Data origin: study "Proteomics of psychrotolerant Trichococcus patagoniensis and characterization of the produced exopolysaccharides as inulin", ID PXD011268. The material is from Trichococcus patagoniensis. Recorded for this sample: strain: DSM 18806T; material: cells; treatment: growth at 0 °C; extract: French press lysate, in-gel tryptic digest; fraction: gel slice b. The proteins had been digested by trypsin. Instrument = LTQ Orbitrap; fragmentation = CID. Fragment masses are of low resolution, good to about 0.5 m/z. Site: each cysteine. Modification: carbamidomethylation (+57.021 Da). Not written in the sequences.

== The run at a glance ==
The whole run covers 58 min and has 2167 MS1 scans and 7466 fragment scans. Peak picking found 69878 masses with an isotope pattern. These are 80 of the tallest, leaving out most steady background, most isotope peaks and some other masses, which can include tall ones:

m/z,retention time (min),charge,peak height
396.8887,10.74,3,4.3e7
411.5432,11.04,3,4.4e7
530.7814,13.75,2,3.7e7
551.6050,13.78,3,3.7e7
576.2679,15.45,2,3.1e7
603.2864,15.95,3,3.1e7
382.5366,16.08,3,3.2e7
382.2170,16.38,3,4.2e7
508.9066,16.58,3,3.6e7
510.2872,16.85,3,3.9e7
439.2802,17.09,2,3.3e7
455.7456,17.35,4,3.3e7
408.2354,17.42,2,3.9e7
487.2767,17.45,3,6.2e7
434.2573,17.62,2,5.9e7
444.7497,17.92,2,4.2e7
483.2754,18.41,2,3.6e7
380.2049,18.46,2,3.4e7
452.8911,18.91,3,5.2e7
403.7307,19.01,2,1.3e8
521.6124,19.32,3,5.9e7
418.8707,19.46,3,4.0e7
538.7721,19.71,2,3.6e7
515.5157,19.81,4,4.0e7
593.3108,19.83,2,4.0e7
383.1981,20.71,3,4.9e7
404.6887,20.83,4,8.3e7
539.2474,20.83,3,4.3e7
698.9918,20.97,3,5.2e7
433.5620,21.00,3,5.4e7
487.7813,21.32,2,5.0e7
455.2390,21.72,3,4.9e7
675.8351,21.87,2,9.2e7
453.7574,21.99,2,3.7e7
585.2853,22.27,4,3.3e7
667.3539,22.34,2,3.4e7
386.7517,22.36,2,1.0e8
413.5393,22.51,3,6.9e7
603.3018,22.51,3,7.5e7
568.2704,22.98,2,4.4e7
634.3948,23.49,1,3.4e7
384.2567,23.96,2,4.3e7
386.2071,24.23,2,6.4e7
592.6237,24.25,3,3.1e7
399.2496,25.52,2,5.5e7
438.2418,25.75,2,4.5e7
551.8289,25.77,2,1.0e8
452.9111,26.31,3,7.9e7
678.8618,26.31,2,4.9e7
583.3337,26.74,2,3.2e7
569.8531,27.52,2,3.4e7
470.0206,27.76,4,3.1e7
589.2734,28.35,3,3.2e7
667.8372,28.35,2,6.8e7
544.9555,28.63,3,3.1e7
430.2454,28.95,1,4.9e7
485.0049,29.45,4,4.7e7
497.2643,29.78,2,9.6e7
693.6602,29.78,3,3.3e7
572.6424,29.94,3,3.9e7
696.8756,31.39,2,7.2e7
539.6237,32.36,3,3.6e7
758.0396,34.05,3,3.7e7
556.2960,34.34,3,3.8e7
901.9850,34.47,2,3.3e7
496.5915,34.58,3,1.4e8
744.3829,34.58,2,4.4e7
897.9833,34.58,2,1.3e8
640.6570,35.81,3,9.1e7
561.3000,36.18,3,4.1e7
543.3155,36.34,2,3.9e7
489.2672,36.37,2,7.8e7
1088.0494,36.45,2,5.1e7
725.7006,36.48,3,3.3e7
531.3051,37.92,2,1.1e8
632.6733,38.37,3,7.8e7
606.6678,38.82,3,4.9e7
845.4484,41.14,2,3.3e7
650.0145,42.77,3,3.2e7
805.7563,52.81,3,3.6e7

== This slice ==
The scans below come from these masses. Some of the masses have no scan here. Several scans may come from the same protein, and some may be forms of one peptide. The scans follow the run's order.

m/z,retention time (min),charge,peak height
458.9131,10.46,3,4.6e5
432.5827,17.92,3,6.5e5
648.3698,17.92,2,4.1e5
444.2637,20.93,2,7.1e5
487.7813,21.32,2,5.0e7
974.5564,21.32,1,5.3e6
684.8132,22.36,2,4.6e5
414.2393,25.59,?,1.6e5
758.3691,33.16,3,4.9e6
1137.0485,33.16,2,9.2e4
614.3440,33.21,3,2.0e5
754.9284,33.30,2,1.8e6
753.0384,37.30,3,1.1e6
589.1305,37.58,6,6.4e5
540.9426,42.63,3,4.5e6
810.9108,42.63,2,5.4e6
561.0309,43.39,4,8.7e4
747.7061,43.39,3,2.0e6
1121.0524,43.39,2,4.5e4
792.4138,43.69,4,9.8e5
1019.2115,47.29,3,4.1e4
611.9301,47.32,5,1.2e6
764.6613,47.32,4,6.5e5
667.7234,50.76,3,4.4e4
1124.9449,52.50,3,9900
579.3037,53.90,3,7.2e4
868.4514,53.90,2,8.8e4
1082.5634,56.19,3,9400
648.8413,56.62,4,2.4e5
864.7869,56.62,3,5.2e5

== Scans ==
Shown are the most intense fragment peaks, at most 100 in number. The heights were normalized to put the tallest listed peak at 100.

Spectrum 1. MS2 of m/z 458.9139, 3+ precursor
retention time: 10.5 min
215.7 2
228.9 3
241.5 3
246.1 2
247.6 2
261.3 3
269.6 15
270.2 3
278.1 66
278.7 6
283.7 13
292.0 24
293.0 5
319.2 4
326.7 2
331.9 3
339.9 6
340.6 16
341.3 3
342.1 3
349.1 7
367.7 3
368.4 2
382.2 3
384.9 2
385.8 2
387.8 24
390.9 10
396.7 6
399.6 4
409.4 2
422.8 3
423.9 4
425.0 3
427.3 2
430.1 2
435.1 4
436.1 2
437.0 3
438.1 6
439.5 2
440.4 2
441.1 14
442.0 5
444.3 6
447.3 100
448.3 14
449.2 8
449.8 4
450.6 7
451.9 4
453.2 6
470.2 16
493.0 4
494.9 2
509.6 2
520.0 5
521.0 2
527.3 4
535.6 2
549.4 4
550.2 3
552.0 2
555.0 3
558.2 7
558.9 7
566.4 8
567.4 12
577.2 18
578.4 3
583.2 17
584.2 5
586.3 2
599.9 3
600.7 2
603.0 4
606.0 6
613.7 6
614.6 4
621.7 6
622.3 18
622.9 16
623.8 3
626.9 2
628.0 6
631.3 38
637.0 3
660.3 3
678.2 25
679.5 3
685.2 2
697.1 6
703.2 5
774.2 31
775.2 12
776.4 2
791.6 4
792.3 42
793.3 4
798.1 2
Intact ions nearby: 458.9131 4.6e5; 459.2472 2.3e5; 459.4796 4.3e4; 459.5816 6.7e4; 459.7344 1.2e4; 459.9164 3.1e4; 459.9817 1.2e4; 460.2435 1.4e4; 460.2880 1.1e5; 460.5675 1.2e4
Shortlist: {"IKNNINTEEATK": "very strong"}
Source protein: Restriction endonuclease type I HsdR N-terminal domain-containing protein (C8U37_10572, A0A2T5IMY4)
Fragment matches:
* 792.3 = y7
* 631.3 = y11²⁺
* 678.2 = y6
* 387.8 = y7-H2O²⁺
* 292.0 = b5²⁺
* 622.3 = y11-H2O²⁺
* 577.2 = y5
* 583.2 = b5
* 470.2 = b4
* 567.4 = y10²⁺
* 390.9 = b7-H2O²⁺
* 584.2 = b5 13C
* 793.3 = y7 13C
* 319.2 = y3
* 578.4 = y5 13C

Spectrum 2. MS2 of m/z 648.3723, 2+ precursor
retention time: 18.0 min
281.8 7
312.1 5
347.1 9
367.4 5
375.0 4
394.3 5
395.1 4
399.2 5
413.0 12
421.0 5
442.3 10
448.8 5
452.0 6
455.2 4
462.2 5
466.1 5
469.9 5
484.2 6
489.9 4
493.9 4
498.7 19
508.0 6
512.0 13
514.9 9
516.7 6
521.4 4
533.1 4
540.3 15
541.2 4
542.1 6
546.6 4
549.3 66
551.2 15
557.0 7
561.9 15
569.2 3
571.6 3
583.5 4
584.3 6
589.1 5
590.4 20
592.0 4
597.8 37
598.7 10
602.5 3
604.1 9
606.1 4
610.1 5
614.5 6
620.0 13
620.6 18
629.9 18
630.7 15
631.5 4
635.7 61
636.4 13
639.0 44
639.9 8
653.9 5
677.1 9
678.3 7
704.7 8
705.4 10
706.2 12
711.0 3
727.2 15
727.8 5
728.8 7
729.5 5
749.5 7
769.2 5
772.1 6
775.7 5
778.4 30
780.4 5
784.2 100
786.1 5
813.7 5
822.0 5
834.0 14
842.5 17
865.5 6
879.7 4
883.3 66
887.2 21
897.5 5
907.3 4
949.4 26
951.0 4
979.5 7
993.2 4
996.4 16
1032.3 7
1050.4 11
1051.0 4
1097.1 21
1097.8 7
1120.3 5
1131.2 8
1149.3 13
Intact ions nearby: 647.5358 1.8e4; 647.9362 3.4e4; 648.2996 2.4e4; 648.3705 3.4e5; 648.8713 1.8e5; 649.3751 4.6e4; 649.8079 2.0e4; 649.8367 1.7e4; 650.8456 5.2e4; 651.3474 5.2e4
Shortlist: {"VVTIVGHGADTVK": "very strong"}
Source protein: Bifunctional protein GlmU (glmU, A0A2T5IPB8)
Fragment matches:
* 784.2 = y8
* 549.3 = y11²⁺
* 883.3 = y9
* 639.0 = precursor-H2O²⁺
* 949.4 = b10
* 498.7 = y10²⁺
* 996.4 = y10
* 551.2 = b6-H2O
* 727.2 = y7
* 1149.3 = b12
* 512.0 = b5
* 413.0 = b4
* 706.2 = b7
* 1050.4 = b11
* 442.3 = y9²⁺
* 347.1 = y3
* 1032.3 = b11-H2O
* 484.2 = a5
* 462.2 = y4
* 533.1 = y5
* 569.2 = b6

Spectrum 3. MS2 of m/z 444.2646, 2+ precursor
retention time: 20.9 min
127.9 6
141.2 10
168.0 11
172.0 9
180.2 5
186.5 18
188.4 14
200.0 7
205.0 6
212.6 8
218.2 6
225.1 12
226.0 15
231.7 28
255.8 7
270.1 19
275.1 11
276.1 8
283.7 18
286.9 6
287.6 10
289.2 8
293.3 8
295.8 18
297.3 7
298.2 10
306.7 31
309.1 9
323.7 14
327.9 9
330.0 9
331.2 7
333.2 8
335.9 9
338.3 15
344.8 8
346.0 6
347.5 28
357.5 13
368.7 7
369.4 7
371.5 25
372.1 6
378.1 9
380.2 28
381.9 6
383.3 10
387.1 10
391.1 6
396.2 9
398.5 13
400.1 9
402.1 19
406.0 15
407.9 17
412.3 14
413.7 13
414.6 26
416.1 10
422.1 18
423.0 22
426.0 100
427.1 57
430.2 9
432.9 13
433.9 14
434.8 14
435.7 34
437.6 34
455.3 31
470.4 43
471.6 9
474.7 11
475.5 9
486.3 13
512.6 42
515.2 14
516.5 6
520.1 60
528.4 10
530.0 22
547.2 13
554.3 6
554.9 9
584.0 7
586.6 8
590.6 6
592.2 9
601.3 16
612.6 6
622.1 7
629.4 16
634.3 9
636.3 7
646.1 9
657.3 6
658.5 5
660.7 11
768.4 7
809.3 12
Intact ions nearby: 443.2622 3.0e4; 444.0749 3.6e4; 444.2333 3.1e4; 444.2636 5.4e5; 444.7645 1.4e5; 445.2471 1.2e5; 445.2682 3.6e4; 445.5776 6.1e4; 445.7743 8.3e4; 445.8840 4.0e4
Shortlist: none found

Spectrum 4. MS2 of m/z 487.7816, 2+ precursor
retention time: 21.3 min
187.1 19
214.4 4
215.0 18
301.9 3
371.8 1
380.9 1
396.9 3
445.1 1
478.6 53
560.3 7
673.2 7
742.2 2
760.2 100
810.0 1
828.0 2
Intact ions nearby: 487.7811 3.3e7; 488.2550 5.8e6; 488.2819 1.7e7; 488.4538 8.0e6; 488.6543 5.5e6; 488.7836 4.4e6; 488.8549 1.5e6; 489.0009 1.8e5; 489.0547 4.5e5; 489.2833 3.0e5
Shortlist: {"TLSIDAVQK": "very strong"}
Source protein: Transketolase (C8U37_12017, A0A2T5ID67)
Fragment matches:
* 760.2 = y7
* 478.6 = precursor-H2O²⁺
* 187.1 = a2
* 215.0 = b2
* 560.3 = y5
* 673.2 = y6
* 301.9 = b3
* 396.9 = b4-H2O
* 742.2 = y7-H2O

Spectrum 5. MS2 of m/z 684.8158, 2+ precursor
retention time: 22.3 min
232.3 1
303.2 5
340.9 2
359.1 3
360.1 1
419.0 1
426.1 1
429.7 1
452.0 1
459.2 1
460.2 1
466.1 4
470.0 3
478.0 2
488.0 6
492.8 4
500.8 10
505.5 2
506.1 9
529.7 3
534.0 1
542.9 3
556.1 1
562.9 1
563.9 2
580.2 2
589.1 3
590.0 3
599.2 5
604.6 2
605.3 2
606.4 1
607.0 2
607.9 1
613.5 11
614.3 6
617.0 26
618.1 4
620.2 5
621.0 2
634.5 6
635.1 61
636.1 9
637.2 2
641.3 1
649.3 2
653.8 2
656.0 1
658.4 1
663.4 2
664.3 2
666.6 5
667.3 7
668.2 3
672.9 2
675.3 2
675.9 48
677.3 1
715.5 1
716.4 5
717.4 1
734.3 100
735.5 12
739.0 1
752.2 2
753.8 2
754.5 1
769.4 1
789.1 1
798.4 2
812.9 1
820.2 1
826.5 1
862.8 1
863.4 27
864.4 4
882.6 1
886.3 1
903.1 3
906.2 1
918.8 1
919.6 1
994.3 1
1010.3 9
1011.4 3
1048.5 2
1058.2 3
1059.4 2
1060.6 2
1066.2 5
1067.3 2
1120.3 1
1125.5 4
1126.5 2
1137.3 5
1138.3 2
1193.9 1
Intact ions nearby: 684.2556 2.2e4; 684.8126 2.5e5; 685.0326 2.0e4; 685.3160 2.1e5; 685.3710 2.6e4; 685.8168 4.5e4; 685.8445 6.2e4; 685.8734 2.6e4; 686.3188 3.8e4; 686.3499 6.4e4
Shortlist: {"AATDFEPGNYAGR": "very strong"}
Source protein: a variant or close relative of Transketolase (C8U37_12017, A0A2T5ID67)
Fragment matches:
* 734.3 = y7
* 635.1 = b6
* 675.9 = precursor-H2O²⁺
* 863.4 = y8
* 617.0 = b6-H2O
* 735.5 = y7 13C
* 613.5 = y11²⁺
* 506.1 = b5
* 636.1 = b6 13C
* 1010.3 = y9
* 1066.2 = b10
* 303.2 = y3
* 620.2 = y6-NH3
* 1137.3 = b11
* 864.4 = y8 13C
* 618.1 = b6-H2O 13C
* 466.1 = y4
* 1125.5 = y10
* 1011.4 = y9 13C
* 359.1 = b4
* 340.9 = b4-H2O
* 1067.3 = b10 13C
* 1126.5 = y10 13C
* 1138.3 = b11 13C

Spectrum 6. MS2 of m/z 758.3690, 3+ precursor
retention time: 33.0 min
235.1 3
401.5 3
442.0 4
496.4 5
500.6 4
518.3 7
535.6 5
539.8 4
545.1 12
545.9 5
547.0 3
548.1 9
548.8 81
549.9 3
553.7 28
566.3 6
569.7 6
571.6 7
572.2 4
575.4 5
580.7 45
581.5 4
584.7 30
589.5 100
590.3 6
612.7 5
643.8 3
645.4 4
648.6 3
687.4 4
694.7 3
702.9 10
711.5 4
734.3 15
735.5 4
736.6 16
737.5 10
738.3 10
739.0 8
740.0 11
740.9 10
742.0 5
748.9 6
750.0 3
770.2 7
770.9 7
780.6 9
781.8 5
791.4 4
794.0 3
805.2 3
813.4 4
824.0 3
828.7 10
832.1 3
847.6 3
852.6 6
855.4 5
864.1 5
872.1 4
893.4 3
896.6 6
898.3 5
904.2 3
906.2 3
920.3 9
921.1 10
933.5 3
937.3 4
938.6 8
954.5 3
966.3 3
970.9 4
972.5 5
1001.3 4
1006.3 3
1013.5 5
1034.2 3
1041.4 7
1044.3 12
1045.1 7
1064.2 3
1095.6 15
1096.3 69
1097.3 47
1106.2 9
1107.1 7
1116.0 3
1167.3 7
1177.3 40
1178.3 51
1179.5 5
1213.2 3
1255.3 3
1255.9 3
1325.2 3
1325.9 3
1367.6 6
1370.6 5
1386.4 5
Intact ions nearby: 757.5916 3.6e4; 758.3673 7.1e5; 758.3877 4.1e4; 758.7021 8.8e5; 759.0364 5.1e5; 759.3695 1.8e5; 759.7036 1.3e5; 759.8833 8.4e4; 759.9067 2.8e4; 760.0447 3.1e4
Shortlist: {"ANSGHPGLPM[Oxidation]GAAPM[Oxidation]AYALWTK": "very strong"}
Source protein: Transketolase (C8U37_12017, A0A2T5ID67)
Fragment matches:
* 589.5 = b13²⁺
* 548.8 = y9²⁺
* 1096.3 = y9
* 1097.3 = y9 13C
* 580.7 = b13-NH3²⁺ or b13-H2O²⁺
* 1177.3 = b13
* 584.7 = y10²⁺
* 553.7 = b12²⁺
* 734.3 = b8
* 545.1 = b12-NH3²⁺ or b12-H2O²⁺
* 1044.3 = y20²⁺
* 828.7 = b17²⁺
* 920.3 = b19²⁺
* 1106.2 = b12
* 770.2 = y14²⁺
* 1167.3 = y10
* 1107.1 = b12 13C
* 735.5 = b8 13C

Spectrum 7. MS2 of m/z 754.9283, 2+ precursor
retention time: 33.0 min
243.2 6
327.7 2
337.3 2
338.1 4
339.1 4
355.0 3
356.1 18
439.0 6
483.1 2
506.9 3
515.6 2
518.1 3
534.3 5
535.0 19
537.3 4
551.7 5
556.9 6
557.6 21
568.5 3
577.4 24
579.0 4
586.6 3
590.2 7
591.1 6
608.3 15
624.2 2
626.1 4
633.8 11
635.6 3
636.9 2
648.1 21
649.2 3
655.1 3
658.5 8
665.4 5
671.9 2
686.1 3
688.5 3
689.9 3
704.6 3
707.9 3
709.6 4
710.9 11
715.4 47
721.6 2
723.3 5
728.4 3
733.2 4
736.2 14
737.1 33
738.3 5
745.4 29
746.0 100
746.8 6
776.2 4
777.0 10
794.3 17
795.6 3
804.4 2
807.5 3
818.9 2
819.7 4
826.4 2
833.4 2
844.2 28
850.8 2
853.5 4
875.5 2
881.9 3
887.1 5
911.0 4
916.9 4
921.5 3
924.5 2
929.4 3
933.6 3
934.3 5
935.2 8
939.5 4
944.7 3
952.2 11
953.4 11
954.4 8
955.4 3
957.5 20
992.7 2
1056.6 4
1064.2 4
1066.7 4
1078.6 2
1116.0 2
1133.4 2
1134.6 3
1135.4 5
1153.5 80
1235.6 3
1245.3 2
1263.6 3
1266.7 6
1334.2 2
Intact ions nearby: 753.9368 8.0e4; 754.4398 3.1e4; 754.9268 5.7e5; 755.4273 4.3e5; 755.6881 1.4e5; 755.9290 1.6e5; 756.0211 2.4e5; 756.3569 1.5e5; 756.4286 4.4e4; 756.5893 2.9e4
Shortlist: {"QNLPVLEGTPTLAR": "very strong"}
Source protein: a variant or close relative of Transketolase (C8U37_12017, A0A2T5ID67)
Fragment matches:
* 746.0 = precursor-H2O²⁺
* 1153.5 = y11
* 715.4 = y7
* 844.2 = y8
* 577.4 = y11²⁺
* 648.1 = b6-NH3
* 957.5 = y9
* 535.0 = b5-NH3
* 356.1 = b3
* 794.3 = b7
* 633.8 = y12²⁺
* 952.2 = b9
* 658.5 = y6
* 1266.7 = y12
* 243.2 = b2
* 534.3 = b5-H2O
* 665.4 = b6
* 939.5 = y9-H2O
* 338.1 = b3-H2O
* 1056.6 = y10
* 649.2 = b6-NH3 13C
* 1263.6 = b12
* 833.4 = b8-H2O
* 826.4 = y8-H2O
* 1133.4 = b11-NH3

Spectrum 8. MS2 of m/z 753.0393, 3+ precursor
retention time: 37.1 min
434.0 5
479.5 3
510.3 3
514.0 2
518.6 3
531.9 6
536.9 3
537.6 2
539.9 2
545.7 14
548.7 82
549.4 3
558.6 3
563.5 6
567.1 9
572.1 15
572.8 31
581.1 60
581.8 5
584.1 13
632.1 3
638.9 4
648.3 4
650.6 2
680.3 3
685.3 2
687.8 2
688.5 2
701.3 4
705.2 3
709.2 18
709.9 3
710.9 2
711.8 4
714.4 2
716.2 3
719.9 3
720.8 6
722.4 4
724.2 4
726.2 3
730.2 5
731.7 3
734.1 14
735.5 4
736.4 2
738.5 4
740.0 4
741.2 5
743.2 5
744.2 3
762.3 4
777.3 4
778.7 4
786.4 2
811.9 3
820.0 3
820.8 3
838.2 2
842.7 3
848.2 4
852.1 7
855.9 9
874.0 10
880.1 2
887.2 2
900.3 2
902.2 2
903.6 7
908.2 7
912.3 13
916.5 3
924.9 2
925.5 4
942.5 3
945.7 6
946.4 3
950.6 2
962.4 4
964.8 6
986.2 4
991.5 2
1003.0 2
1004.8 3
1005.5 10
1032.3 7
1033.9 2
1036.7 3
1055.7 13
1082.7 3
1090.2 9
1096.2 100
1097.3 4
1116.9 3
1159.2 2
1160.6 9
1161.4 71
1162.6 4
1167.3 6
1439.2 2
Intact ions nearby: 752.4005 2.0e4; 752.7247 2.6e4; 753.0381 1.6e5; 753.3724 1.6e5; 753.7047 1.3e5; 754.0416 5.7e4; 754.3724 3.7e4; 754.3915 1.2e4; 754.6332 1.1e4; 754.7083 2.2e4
Against scan 6, this peptide measures about 15.99 Da lighter. Shared peaks include scan 6's b8, y9, y9²⁺ and y10. Shifted by that mass, divided by the ion's charge: that scan's b12 to 1090.2, b12²⁺ to 545.7, b13 to 1161.4, b13²⁺ to 581.1, b19²⁺ to 912.3.
Shortlist: {"ANSGHPGLPMGAAPM[Oxidation]AYALWTK": "very strong"}
Source protein: Transketolase (C8U37_12017, A0A2T5ID67)
Fragment matches:
* 1096.2 = y9
* 548.7 = y9²⁺
* 1161.4 = b13
* 581.1 = b13²⁺
* 572.1 = b13-H2O²⁺
* 734.1 = b8
* 545.7 = b12²⁺
* 1055.7 = b21²⁺
* 584.1 = y10²⁺
* 912.3 = b19²⁺
* 1005.5 = b20²⁺
* 855.9 = b18²⁺
* 1090.2 = b12
* 1167.3 = y10
* 434.0 = y3
* 1097.3 = y9 13C

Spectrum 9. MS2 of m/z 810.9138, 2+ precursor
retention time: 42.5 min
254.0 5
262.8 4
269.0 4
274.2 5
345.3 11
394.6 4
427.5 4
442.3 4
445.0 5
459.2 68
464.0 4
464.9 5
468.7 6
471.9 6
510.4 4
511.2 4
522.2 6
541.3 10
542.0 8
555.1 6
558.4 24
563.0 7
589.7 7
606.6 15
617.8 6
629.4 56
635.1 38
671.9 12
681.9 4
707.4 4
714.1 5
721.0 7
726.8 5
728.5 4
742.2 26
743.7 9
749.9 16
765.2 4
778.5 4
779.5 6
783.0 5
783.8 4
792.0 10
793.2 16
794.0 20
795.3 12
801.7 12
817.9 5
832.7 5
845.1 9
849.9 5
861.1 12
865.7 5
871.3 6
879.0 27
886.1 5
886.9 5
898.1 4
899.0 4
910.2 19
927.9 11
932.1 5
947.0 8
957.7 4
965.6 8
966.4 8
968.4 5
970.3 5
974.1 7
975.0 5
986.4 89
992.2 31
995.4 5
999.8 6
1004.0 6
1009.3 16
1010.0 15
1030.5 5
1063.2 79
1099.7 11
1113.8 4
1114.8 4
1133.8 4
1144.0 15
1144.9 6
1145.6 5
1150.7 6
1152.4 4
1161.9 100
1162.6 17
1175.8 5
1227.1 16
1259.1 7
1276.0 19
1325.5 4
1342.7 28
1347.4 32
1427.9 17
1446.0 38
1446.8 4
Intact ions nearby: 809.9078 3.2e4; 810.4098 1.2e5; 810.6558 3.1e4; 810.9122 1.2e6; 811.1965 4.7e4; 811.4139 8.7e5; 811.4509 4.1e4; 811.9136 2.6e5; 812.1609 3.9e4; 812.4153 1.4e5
Shortlist: {"MFDQIDELAVNAVR": "very strong"}
Source protein: Transketolase (C8U37_12017, A0A2T5ID67)
Fragment matches:
* 986.4 = y9
* 1063.2 = b9
* 459.2 = y4
* 629.4 = y6
* 635.1 = b5
* 1347.4 = b12
* 992.2 = b8
* 1342.7 = y12
* 879.0 = b7
* 742.2 = y7
* 558.4 = y5
* 749.9 = b6
* 801.7 = precursor-H2O²⁺
* 861.1 = b7-H2O
* 671.9 = y12²⁺
* 345.3 = y3
* 541.3 = y10-H2O²⁺ or y5-NH3
* 522.2 = b4
* 871.3 = y8
* 968.4 = y9-H2O
* 1325.5 = y12-NH3

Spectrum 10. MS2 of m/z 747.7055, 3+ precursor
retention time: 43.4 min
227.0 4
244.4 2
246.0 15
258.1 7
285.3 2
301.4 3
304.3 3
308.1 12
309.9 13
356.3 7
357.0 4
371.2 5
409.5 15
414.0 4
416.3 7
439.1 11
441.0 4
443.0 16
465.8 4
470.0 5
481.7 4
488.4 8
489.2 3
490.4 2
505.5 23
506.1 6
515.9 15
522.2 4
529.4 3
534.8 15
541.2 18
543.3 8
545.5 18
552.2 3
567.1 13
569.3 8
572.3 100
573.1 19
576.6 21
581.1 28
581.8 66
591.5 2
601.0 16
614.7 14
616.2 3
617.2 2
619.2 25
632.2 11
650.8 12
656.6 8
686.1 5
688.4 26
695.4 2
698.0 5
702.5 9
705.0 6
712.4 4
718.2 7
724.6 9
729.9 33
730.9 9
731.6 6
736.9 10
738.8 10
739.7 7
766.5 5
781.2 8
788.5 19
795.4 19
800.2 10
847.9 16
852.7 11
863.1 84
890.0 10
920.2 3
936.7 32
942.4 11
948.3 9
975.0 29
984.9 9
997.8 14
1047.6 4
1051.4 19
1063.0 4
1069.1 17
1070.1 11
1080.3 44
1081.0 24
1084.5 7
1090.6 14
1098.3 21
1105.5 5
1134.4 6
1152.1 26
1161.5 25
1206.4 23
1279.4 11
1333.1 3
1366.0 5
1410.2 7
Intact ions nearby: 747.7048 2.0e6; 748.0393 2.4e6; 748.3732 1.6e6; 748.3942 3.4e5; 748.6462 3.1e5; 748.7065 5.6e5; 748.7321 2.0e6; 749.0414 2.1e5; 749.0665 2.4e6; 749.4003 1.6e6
Against scan 8, this peptide measures about 16.00 Da lighter. The peaks in common include scan 8's b12. Shifted by that mass, divided by the ion's charge: scan 8's b18²⁺ to 847.9, b20²⁺ to 997.8, y10²⁺ to 576.6.
Shortlist: {"ANSGHPGLPMGAAPMAYALWTK": "very strong"}
Source protein: Transketolase (C8U37_12017, A0A2T5ID67)
Fragment matches:
* 572.3 = b13-H2O²⁺
* 576.6 = y10²⁺
* 847.9 = b18²⁺
* 1090.6 = b12
* 997.8 = b20²⁺
* 309.9 = y5²⁺
* 852.7 = y7
* 529.4 = y4-H2O
* 695.4 = b15²⁺

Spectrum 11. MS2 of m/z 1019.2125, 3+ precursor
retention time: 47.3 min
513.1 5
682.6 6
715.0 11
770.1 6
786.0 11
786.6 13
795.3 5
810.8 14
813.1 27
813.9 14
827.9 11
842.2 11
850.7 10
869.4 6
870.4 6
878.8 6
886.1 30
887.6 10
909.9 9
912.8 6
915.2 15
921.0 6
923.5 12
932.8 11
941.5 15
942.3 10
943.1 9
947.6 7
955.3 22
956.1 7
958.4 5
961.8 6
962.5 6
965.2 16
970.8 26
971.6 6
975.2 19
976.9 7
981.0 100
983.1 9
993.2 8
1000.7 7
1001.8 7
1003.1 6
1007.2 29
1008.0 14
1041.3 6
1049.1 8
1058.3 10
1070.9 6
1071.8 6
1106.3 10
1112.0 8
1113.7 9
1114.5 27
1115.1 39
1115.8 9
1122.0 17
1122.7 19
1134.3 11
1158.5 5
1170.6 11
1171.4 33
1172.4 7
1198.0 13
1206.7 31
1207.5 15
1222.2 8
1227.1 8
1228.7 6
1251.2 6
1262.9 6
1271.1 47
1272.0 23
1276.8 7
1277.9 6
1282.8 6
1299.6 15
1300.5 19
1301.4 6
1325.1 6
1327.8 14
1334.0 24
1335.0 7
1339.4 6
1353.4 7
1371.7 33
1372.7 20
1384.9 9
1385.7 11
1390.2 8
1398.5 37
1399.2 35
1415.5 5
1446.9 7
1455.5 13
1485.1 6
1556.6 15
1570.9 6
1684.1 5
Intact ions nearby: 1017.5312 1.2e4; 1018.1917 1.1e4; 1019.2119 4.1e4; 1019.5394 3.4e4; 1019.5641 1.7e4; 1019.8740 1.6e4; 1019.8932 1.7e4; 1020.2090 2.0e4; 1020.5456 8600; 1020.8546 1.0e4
Shortlist: {"DGNDLEAISKAIEEAKAETEKPTLIEIK": "very strong"}
Source protein: Transketolase (C8U37_12017, A0A2T5ID67)
Fragment matches:
* 981.0 = y27³⁺
* 1271.1 = y23²⁺
* 1115.1 = y20²⁺
* 1398.5 = b26²⁺
* 1371.7 = y12
* 1171.4 = y10
* 1206.7 = y22²⁺
* 1007.2 = y18²⁺
* 813.1 = y7
* 1334.0 = b25²⁺
* 1372.7 = y12 13C
* 1300.5 = y11
* 1122.0 = b21²⁺
* 915.2 = b9
* 941.5 = y8
* 1556.6 = b15
* 1327.8 = y24²⁺
* 1455.5 = b27²⁺
* 923.5 = y8-H2O
* 1170.6 = b22²⁺
* 932.8 = b26³⁺
* 786.0 = y14²⁺
* 715.0 = b7
* 942.3 = y8 13C
* 850.7 = y15²⁺
* 1058.3 = b20²⁺
* 1384.9 = y25²⁺
* 993.2 = b19²⁺
* 1172.4 = y10 13C
* 1301.4 = y11 13C
* 1070.9 = y19²⁺
* 1339.4 = b13-NH3
* 795.3 = y7-H2O

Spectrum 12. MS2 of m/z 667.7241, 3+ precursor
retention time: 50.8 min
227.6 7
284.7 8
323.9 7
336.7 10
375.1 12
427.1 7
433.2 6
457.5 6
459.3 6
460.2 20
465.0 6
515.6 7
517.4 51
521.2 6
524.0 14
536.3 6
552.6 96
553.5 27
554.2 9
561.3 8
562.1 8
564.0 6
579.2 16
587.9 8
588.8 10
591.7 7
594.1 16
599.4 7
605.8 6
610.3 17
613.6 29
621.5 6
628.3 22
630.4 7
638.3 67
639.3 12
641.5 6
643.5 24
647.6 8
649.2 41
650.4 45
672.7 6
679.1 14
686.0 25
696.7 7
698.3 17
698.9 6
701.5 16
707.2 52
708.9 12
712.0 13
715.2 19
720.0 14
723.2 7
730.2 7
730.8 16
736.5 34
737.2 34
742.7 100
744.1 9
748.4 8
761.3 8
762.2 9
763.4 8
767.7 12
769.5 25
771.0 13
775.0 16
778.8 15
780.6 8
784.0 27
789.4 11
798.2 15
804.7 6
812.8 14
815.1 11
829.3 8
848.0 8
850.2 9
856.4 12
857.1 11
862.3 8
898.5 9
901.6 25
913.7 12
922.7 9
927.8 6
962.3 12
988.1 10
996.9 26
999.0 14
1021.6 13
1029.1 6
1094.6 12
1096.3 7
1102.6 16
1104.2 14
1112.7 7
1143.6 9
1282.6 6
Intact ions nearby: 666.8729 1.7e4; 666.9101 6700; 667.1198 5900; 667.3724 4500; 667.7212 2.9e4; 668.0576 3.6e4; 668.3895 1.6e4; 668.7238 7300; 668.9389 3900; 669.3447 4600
Shortlist: {"TALSSFRTPIILLAGGLDR": "very strong"}
Source protein: UDP-N-acetylmuramoylalanine--D-glutamate ligase (murD, A0A2T5IR27)
Fragment matches:
* 742.7 = b14²⁺
* 707.2 = b13²⁺
* 517.4 = y5
* 460.2 = y4 or b5
* 698.3 = y13²⁺ or b13-H2O²⁺
* 701.5 = y7
* 856.4 = b17²⁺
* 815.1 = y15²⁺
* 1282.6 = b12-H2O

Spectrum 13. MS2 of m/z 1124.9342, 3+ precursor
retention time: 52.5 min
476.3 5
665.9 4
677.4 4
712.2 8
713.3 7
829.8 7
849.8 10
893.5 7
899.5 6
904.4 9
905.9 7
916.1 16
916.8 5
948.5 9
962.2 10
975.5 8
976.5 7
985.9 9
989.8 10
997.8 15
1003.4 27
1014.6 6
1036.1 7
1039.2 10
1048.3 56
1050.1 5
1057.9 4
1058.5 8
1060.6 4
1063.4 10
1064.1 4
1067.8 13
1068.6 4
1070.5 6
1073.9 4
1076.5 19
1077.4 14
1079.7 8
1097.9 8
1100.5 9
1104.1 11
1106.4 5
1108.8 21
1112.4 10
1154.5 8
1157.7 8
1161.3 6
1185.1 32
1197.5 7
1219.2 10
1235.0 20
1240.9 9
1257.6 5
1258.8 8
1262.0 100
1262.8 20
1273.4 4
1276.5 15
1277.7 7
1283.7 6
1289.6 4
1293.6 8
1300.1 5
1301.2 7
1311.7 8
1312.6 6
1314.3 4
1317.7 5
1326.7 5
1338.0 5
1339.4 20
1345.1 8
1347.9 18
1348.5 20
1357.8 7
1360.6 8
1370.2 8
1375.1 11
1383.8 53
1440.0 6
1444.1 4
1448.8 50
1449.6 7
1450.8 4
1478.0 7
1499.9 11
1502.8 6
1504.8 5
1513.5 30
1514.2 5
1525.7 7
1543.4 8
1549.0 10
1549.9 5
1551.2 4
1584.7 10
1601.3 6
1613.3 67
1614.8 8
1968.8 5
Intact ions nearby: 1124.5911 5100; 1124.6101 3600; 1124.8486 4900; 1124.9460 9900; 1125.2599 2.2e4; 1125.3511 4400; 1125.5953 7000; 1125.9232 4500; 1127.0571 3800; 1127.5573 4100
Shortlist: {"KGAYVLSPQQGETPAGILLATGSEVNLAMEAQK via the M+1 peak": "very strong"}
Source protein: a variant or close relative of Transketolase (C8U37_12017, A0A2T5ID67)
Fragment matches:
* 1613.3 = b32²⁺
* 1048.3 = b21²⁺
* 1383.8 = b28²⁺
* 1448.8 = y14
* 1185.1 = b24²⁺
* 1513.5 = b30²⁺
* 1003.4 = y9
* 1348.5 = b27²⁺
* 1339.4 = b27-H2O²⁺
* 1235.0 = b25²⁺
* 1276.5 = y12
* 1375.1 = b28-H2O²⁺ or b28-NH3²⁺
* 1584.7 = b16
* 849.8 = b17²⁺
* 904.4 = y8
* 1360.6 = y13-NH3
* 905.9 = b18²⁺
* 1277.7 = y12 13C
* 1449.6 = y14 13C
* 677.4 = y6

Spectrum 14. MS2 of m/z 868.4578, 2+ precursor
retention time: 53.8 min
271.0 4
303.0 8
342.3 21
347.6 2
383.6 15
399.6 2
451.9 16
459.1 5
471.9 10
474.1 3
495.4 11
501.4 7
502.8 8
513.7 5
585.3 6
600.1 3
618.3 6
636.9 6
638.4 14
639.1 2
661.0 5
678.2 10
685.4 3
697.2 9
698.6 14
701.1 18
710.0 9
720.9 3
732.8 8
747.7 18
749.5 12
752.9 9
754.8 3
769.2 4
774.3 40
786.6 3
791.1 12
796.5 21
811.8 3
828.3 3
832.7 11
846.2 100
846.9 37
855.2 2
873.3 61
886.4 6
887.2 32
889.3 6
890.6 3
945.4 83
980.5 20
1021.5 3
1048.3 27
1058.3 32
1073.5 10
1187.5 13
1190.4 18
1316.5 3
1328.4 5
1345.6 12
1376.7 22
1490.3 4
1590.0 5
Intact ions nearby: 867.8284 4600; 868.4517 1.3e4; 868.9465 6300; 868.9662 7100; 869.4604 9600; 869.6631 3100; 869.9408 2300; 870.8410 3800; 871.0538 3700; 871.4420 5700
Shortlist: {"GNTFEELVPFLENVK": "very strong"}
Source protein: UDP-N-acetylmuramoylalanine--D-glutamate ligase (murD, A0A2T5IR27)
Fragment matches:
* 846.2 = y7
* 945.4 = y8
* 873.3 = b8-NH3
* 774.3 = b7-NH3 or y13-H2O²⁺
* 1058.3 = y9
* 1376.7 = b12
* 1187.5 = y10
* 749.5 = y6
* 791.1 = b7
* 678.2 = b6
* 732.8 = y12²⁺
* 661.0 = b6-NH3
* 828.3 = y7-H2O
* 1316.5 = y11

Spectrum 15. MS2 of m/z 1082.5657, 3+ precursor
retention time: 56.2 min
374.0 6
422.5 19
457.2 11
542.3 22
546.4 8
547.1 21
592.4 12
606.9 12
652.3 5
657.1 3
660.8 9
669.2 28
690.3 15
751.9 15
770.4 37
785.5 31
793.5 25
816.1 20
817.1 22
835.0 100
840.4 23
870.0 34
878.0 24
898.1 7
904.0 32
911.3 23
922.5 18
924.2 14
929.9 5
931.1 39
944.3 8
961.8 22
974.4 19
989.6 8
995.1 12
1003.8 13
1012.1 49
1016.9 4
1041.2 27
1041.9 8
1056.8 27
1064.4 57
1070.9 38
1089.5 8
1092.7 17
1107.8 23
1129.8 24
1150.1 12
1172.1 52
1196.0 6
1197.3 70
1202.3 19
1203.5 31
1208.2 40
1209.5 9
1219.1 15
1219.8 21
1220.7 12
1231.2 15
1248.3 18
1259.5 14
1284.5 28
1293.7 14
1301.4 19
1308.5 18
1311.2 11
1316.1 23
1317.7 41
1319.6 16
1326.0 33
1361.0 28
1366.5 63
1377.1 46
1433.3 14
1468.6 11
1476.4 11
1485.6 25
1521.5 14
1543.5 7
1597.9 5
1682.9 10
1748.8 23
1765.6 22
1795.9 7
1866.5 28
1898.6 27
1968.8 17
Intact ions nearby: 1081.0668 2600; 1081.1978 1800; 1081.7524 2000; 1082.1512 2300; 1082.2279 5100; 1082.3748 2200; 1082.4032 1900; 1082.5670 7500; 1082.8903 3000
Shortlist: {"GAYVLSPQQGETPAGILLATGSEVNLAMEAQK via the M+2 peak": "moderate"}
Source protein: a variant or close relative of Transketolase (C8U37_12017, A0A2T5ID67), if the peptide is right
Fragment matches:
* 785.5 = b16²⁺
* 1284.5 = b26²⁺
* 1056.8 = b22²⁺
* 1485.6 = b30²⁺
* 1219.8 = y11
* 1319.6 = b27²⁺
* 1259.5 = y12-NH3
* 1220.7 = y11 13C
* 457.2 = y4-H2O
* 1682.9 = b17
* 944.3 = b9
* 1795.9 = b18

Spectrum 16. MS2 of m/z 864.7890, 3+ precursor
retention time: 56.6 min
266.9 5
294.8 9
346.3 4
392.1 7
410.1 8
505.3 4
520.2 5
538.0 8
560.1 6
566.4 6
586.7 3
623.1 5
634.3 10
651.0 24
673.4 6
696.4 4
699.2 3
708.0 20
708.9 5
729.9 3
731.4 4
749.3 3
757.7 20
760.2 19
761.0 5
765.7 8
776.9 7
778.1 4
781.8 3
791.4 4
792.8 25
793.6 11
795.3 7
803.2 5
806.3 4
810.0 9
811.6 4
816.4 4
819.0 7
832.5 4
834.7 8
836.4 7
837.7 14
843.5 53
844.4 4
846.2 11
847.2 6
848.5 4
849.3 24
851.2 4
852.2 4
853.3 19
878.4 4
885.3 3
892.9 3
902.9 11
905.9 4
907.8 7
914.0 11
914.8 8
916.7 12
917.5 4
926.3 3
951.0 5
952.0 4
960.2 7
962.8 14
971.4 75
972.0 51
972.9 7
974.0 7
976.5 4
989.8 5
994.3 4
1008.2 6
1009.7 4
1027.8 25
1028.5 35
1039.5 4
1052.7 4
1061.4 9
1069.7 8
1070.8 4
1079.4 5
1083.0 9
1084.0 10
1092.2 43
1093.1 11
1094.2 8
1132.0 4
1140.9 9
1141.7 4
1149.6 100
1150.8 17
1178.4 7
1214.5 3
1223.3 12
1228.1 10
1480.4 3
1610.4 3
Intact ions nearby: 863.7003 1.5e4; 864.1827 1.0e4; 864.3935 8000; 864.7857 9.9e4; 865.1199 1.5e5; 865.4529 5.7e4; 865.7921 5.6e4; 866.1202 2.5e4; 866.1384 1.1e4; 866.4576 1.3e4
Shortlist: {"M[Oxidation]FDQIDELAVNAVRTLSIDAVQK": "very strong"}
Source protein: Transketolase (C8U37_12017, A0A2T5ID67)
Fragment matches:
* 1149.6 = y21²⁺
* 971.4 = y18²⁺
* 1092.2 = y20²⁺
* 1028.5 = y19²⁺
* 792.8 = y15²⁺
* 651.0 = y12²⁺
* 849.3 = y16²⁺
* 757.7 = y14²⁺
* 708.0 = y13²⁺
* 760.2 = y7
* 1150.8 = b21-H2O²⁺
* 916.7 = b16²⁺
* 1223.3 = y22²⁺
* 914.0 = y17²⁺
* 634.3 = b5-NH3
* 1061.4 = b9-H2O
* 1140.9 = y21-H2O²⁺
* 810.0 = b14²⁺
* 410.1 = b3
* 1178.4 = b10
* 392.1 = b3-H2O
* 673.4 = y6
* 520.2 = b4-H2O
* 1079.4 = b9
* 878.4 = b7-NH3

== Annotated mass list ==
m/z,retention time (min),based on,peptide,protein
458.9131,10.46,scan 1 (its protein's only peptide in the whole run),IKNNINTEEATK,Restriction endonuclease type I HsdR N-terminal domain-containing protein (A0A2T5IMY4) (rests on one peptide)
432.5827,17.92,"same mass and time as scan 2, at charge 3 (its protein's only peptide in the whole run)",VVTIVGHGADTVK,glmU (rests on one peptide)
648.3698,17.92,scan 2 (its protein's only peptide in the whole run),VVTIVGHGADTVK,glmU (rests on one peptide)
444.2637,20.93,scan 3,unassigned,-
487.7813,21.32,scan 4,TLSIDAVQK,Transketolase (A0A2T5ID67)
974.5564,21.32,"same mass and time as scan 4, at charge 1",TLSIDAVQK,Transketolase (A0A2T5ID67)
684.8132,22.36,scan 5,AATDFEPGNYAGR,a variant or close relative of Transketolase (A0A2T5ID67)
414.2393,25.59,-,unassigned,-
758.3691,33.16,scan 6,ANSGHPGLPM[Oxidation]GAAPM[Oxidation]AYALWTK,Transketolase (A0A2T5ID67)
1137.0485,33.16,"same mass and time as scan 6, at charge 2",ANSGHPGLPM[Oxidation]GAAPM[Oxidation]AYALWTK,Transketolase (A0A2T5ID67)
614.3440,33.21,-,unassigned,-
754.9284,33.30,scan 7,QNLPVLEGTPTLAR,a variant or close relative of Transketolase (A0A2T5ID67)
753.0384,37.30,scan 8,ANSGHPGLPMGAAPM[Oxidation]AYALWTK,Transketolase (A0A2T5ID67)
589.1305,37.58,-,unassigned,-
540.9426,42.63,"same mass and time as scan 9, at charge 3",MFDQIDELAVNAVR,Transketolase (A0A2T5ID67)
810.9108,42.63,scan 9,MFDQIDELAVNAVR,Transketolase (A0A2T5ID67)
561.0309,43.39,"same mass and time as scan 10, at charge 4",ANSGHPGLPMGAAPMAYALWTK,Transketolase (A0A2T5ID67)
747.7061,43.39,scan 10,ANSGHPGLPMGAAPMAYALWTK,Transketolase (A0A2T5ID67)
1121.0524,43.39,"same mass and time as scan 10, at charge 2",ANSGHPGLPMGAAPMAYALWTK,Transketolase (A0A2T5ID67)
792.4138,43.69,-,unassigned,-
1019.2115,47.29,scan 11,DGNDLEAISKAIEEAKAETEKPTLIEIK,Transketolase (A0A2T5ID67)
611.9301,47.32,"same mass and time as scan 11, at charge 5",DGNDLEAISKAIEEAKAETEKPTLIEIK,Transketolase (A0A2T5ID67)
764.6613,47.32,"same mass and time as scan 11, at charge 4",DGNDLEAISKAIEEAKAETEKPTLIEIK,Transketolase (A0A2T5ID67)
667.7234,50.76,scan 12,TALSSFRTPIILLAGGLDR,murD
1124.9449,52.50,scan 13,KGAYVLSPQQGETPAGILLATGSEVNLAMEAQK via the M+1 peak,a variant or close relative of Transketolase (A0A2T5ID67)
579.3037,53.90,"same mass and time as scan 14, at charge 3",GNTFEELVPFLENVK,murD
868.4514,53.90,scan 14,GNTFEELVPFLENVK,murD
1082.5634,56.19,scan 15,GAYVLSPQQGETPAGILLATGSEVNLAMEAQK via the M+2 peak (uncertain),"a variant or close relative of Transketolase (A0A2T5ID67), if the peptide is right"
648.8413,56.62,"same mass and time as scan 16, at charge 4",M[Oxidation]FDQIDELAVNAVRTLSIDAVQK,Transketolase (A0A2T5ID67)
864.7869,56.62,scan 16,M[Oxidation]FDQIDELAVNAVRTLSIDAVQK,Transketolase (A0A2T5ID67)

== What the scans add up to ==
- Scans 4, 5, 6, 7, 8, 9, 10, 11, 13 and 16: 8 peptides of Transketolase (C8U37_12017, A0A2T5ID67) or of its close relatives. Scan 15 may belong here too.
- Scans 12 and 14: 2 peptides of UDP-N-acetylmuramoylalanine--D-glutamate ligase (murD, A0A2T5IR27). These scans cover residues 342-375 of its 462 residues.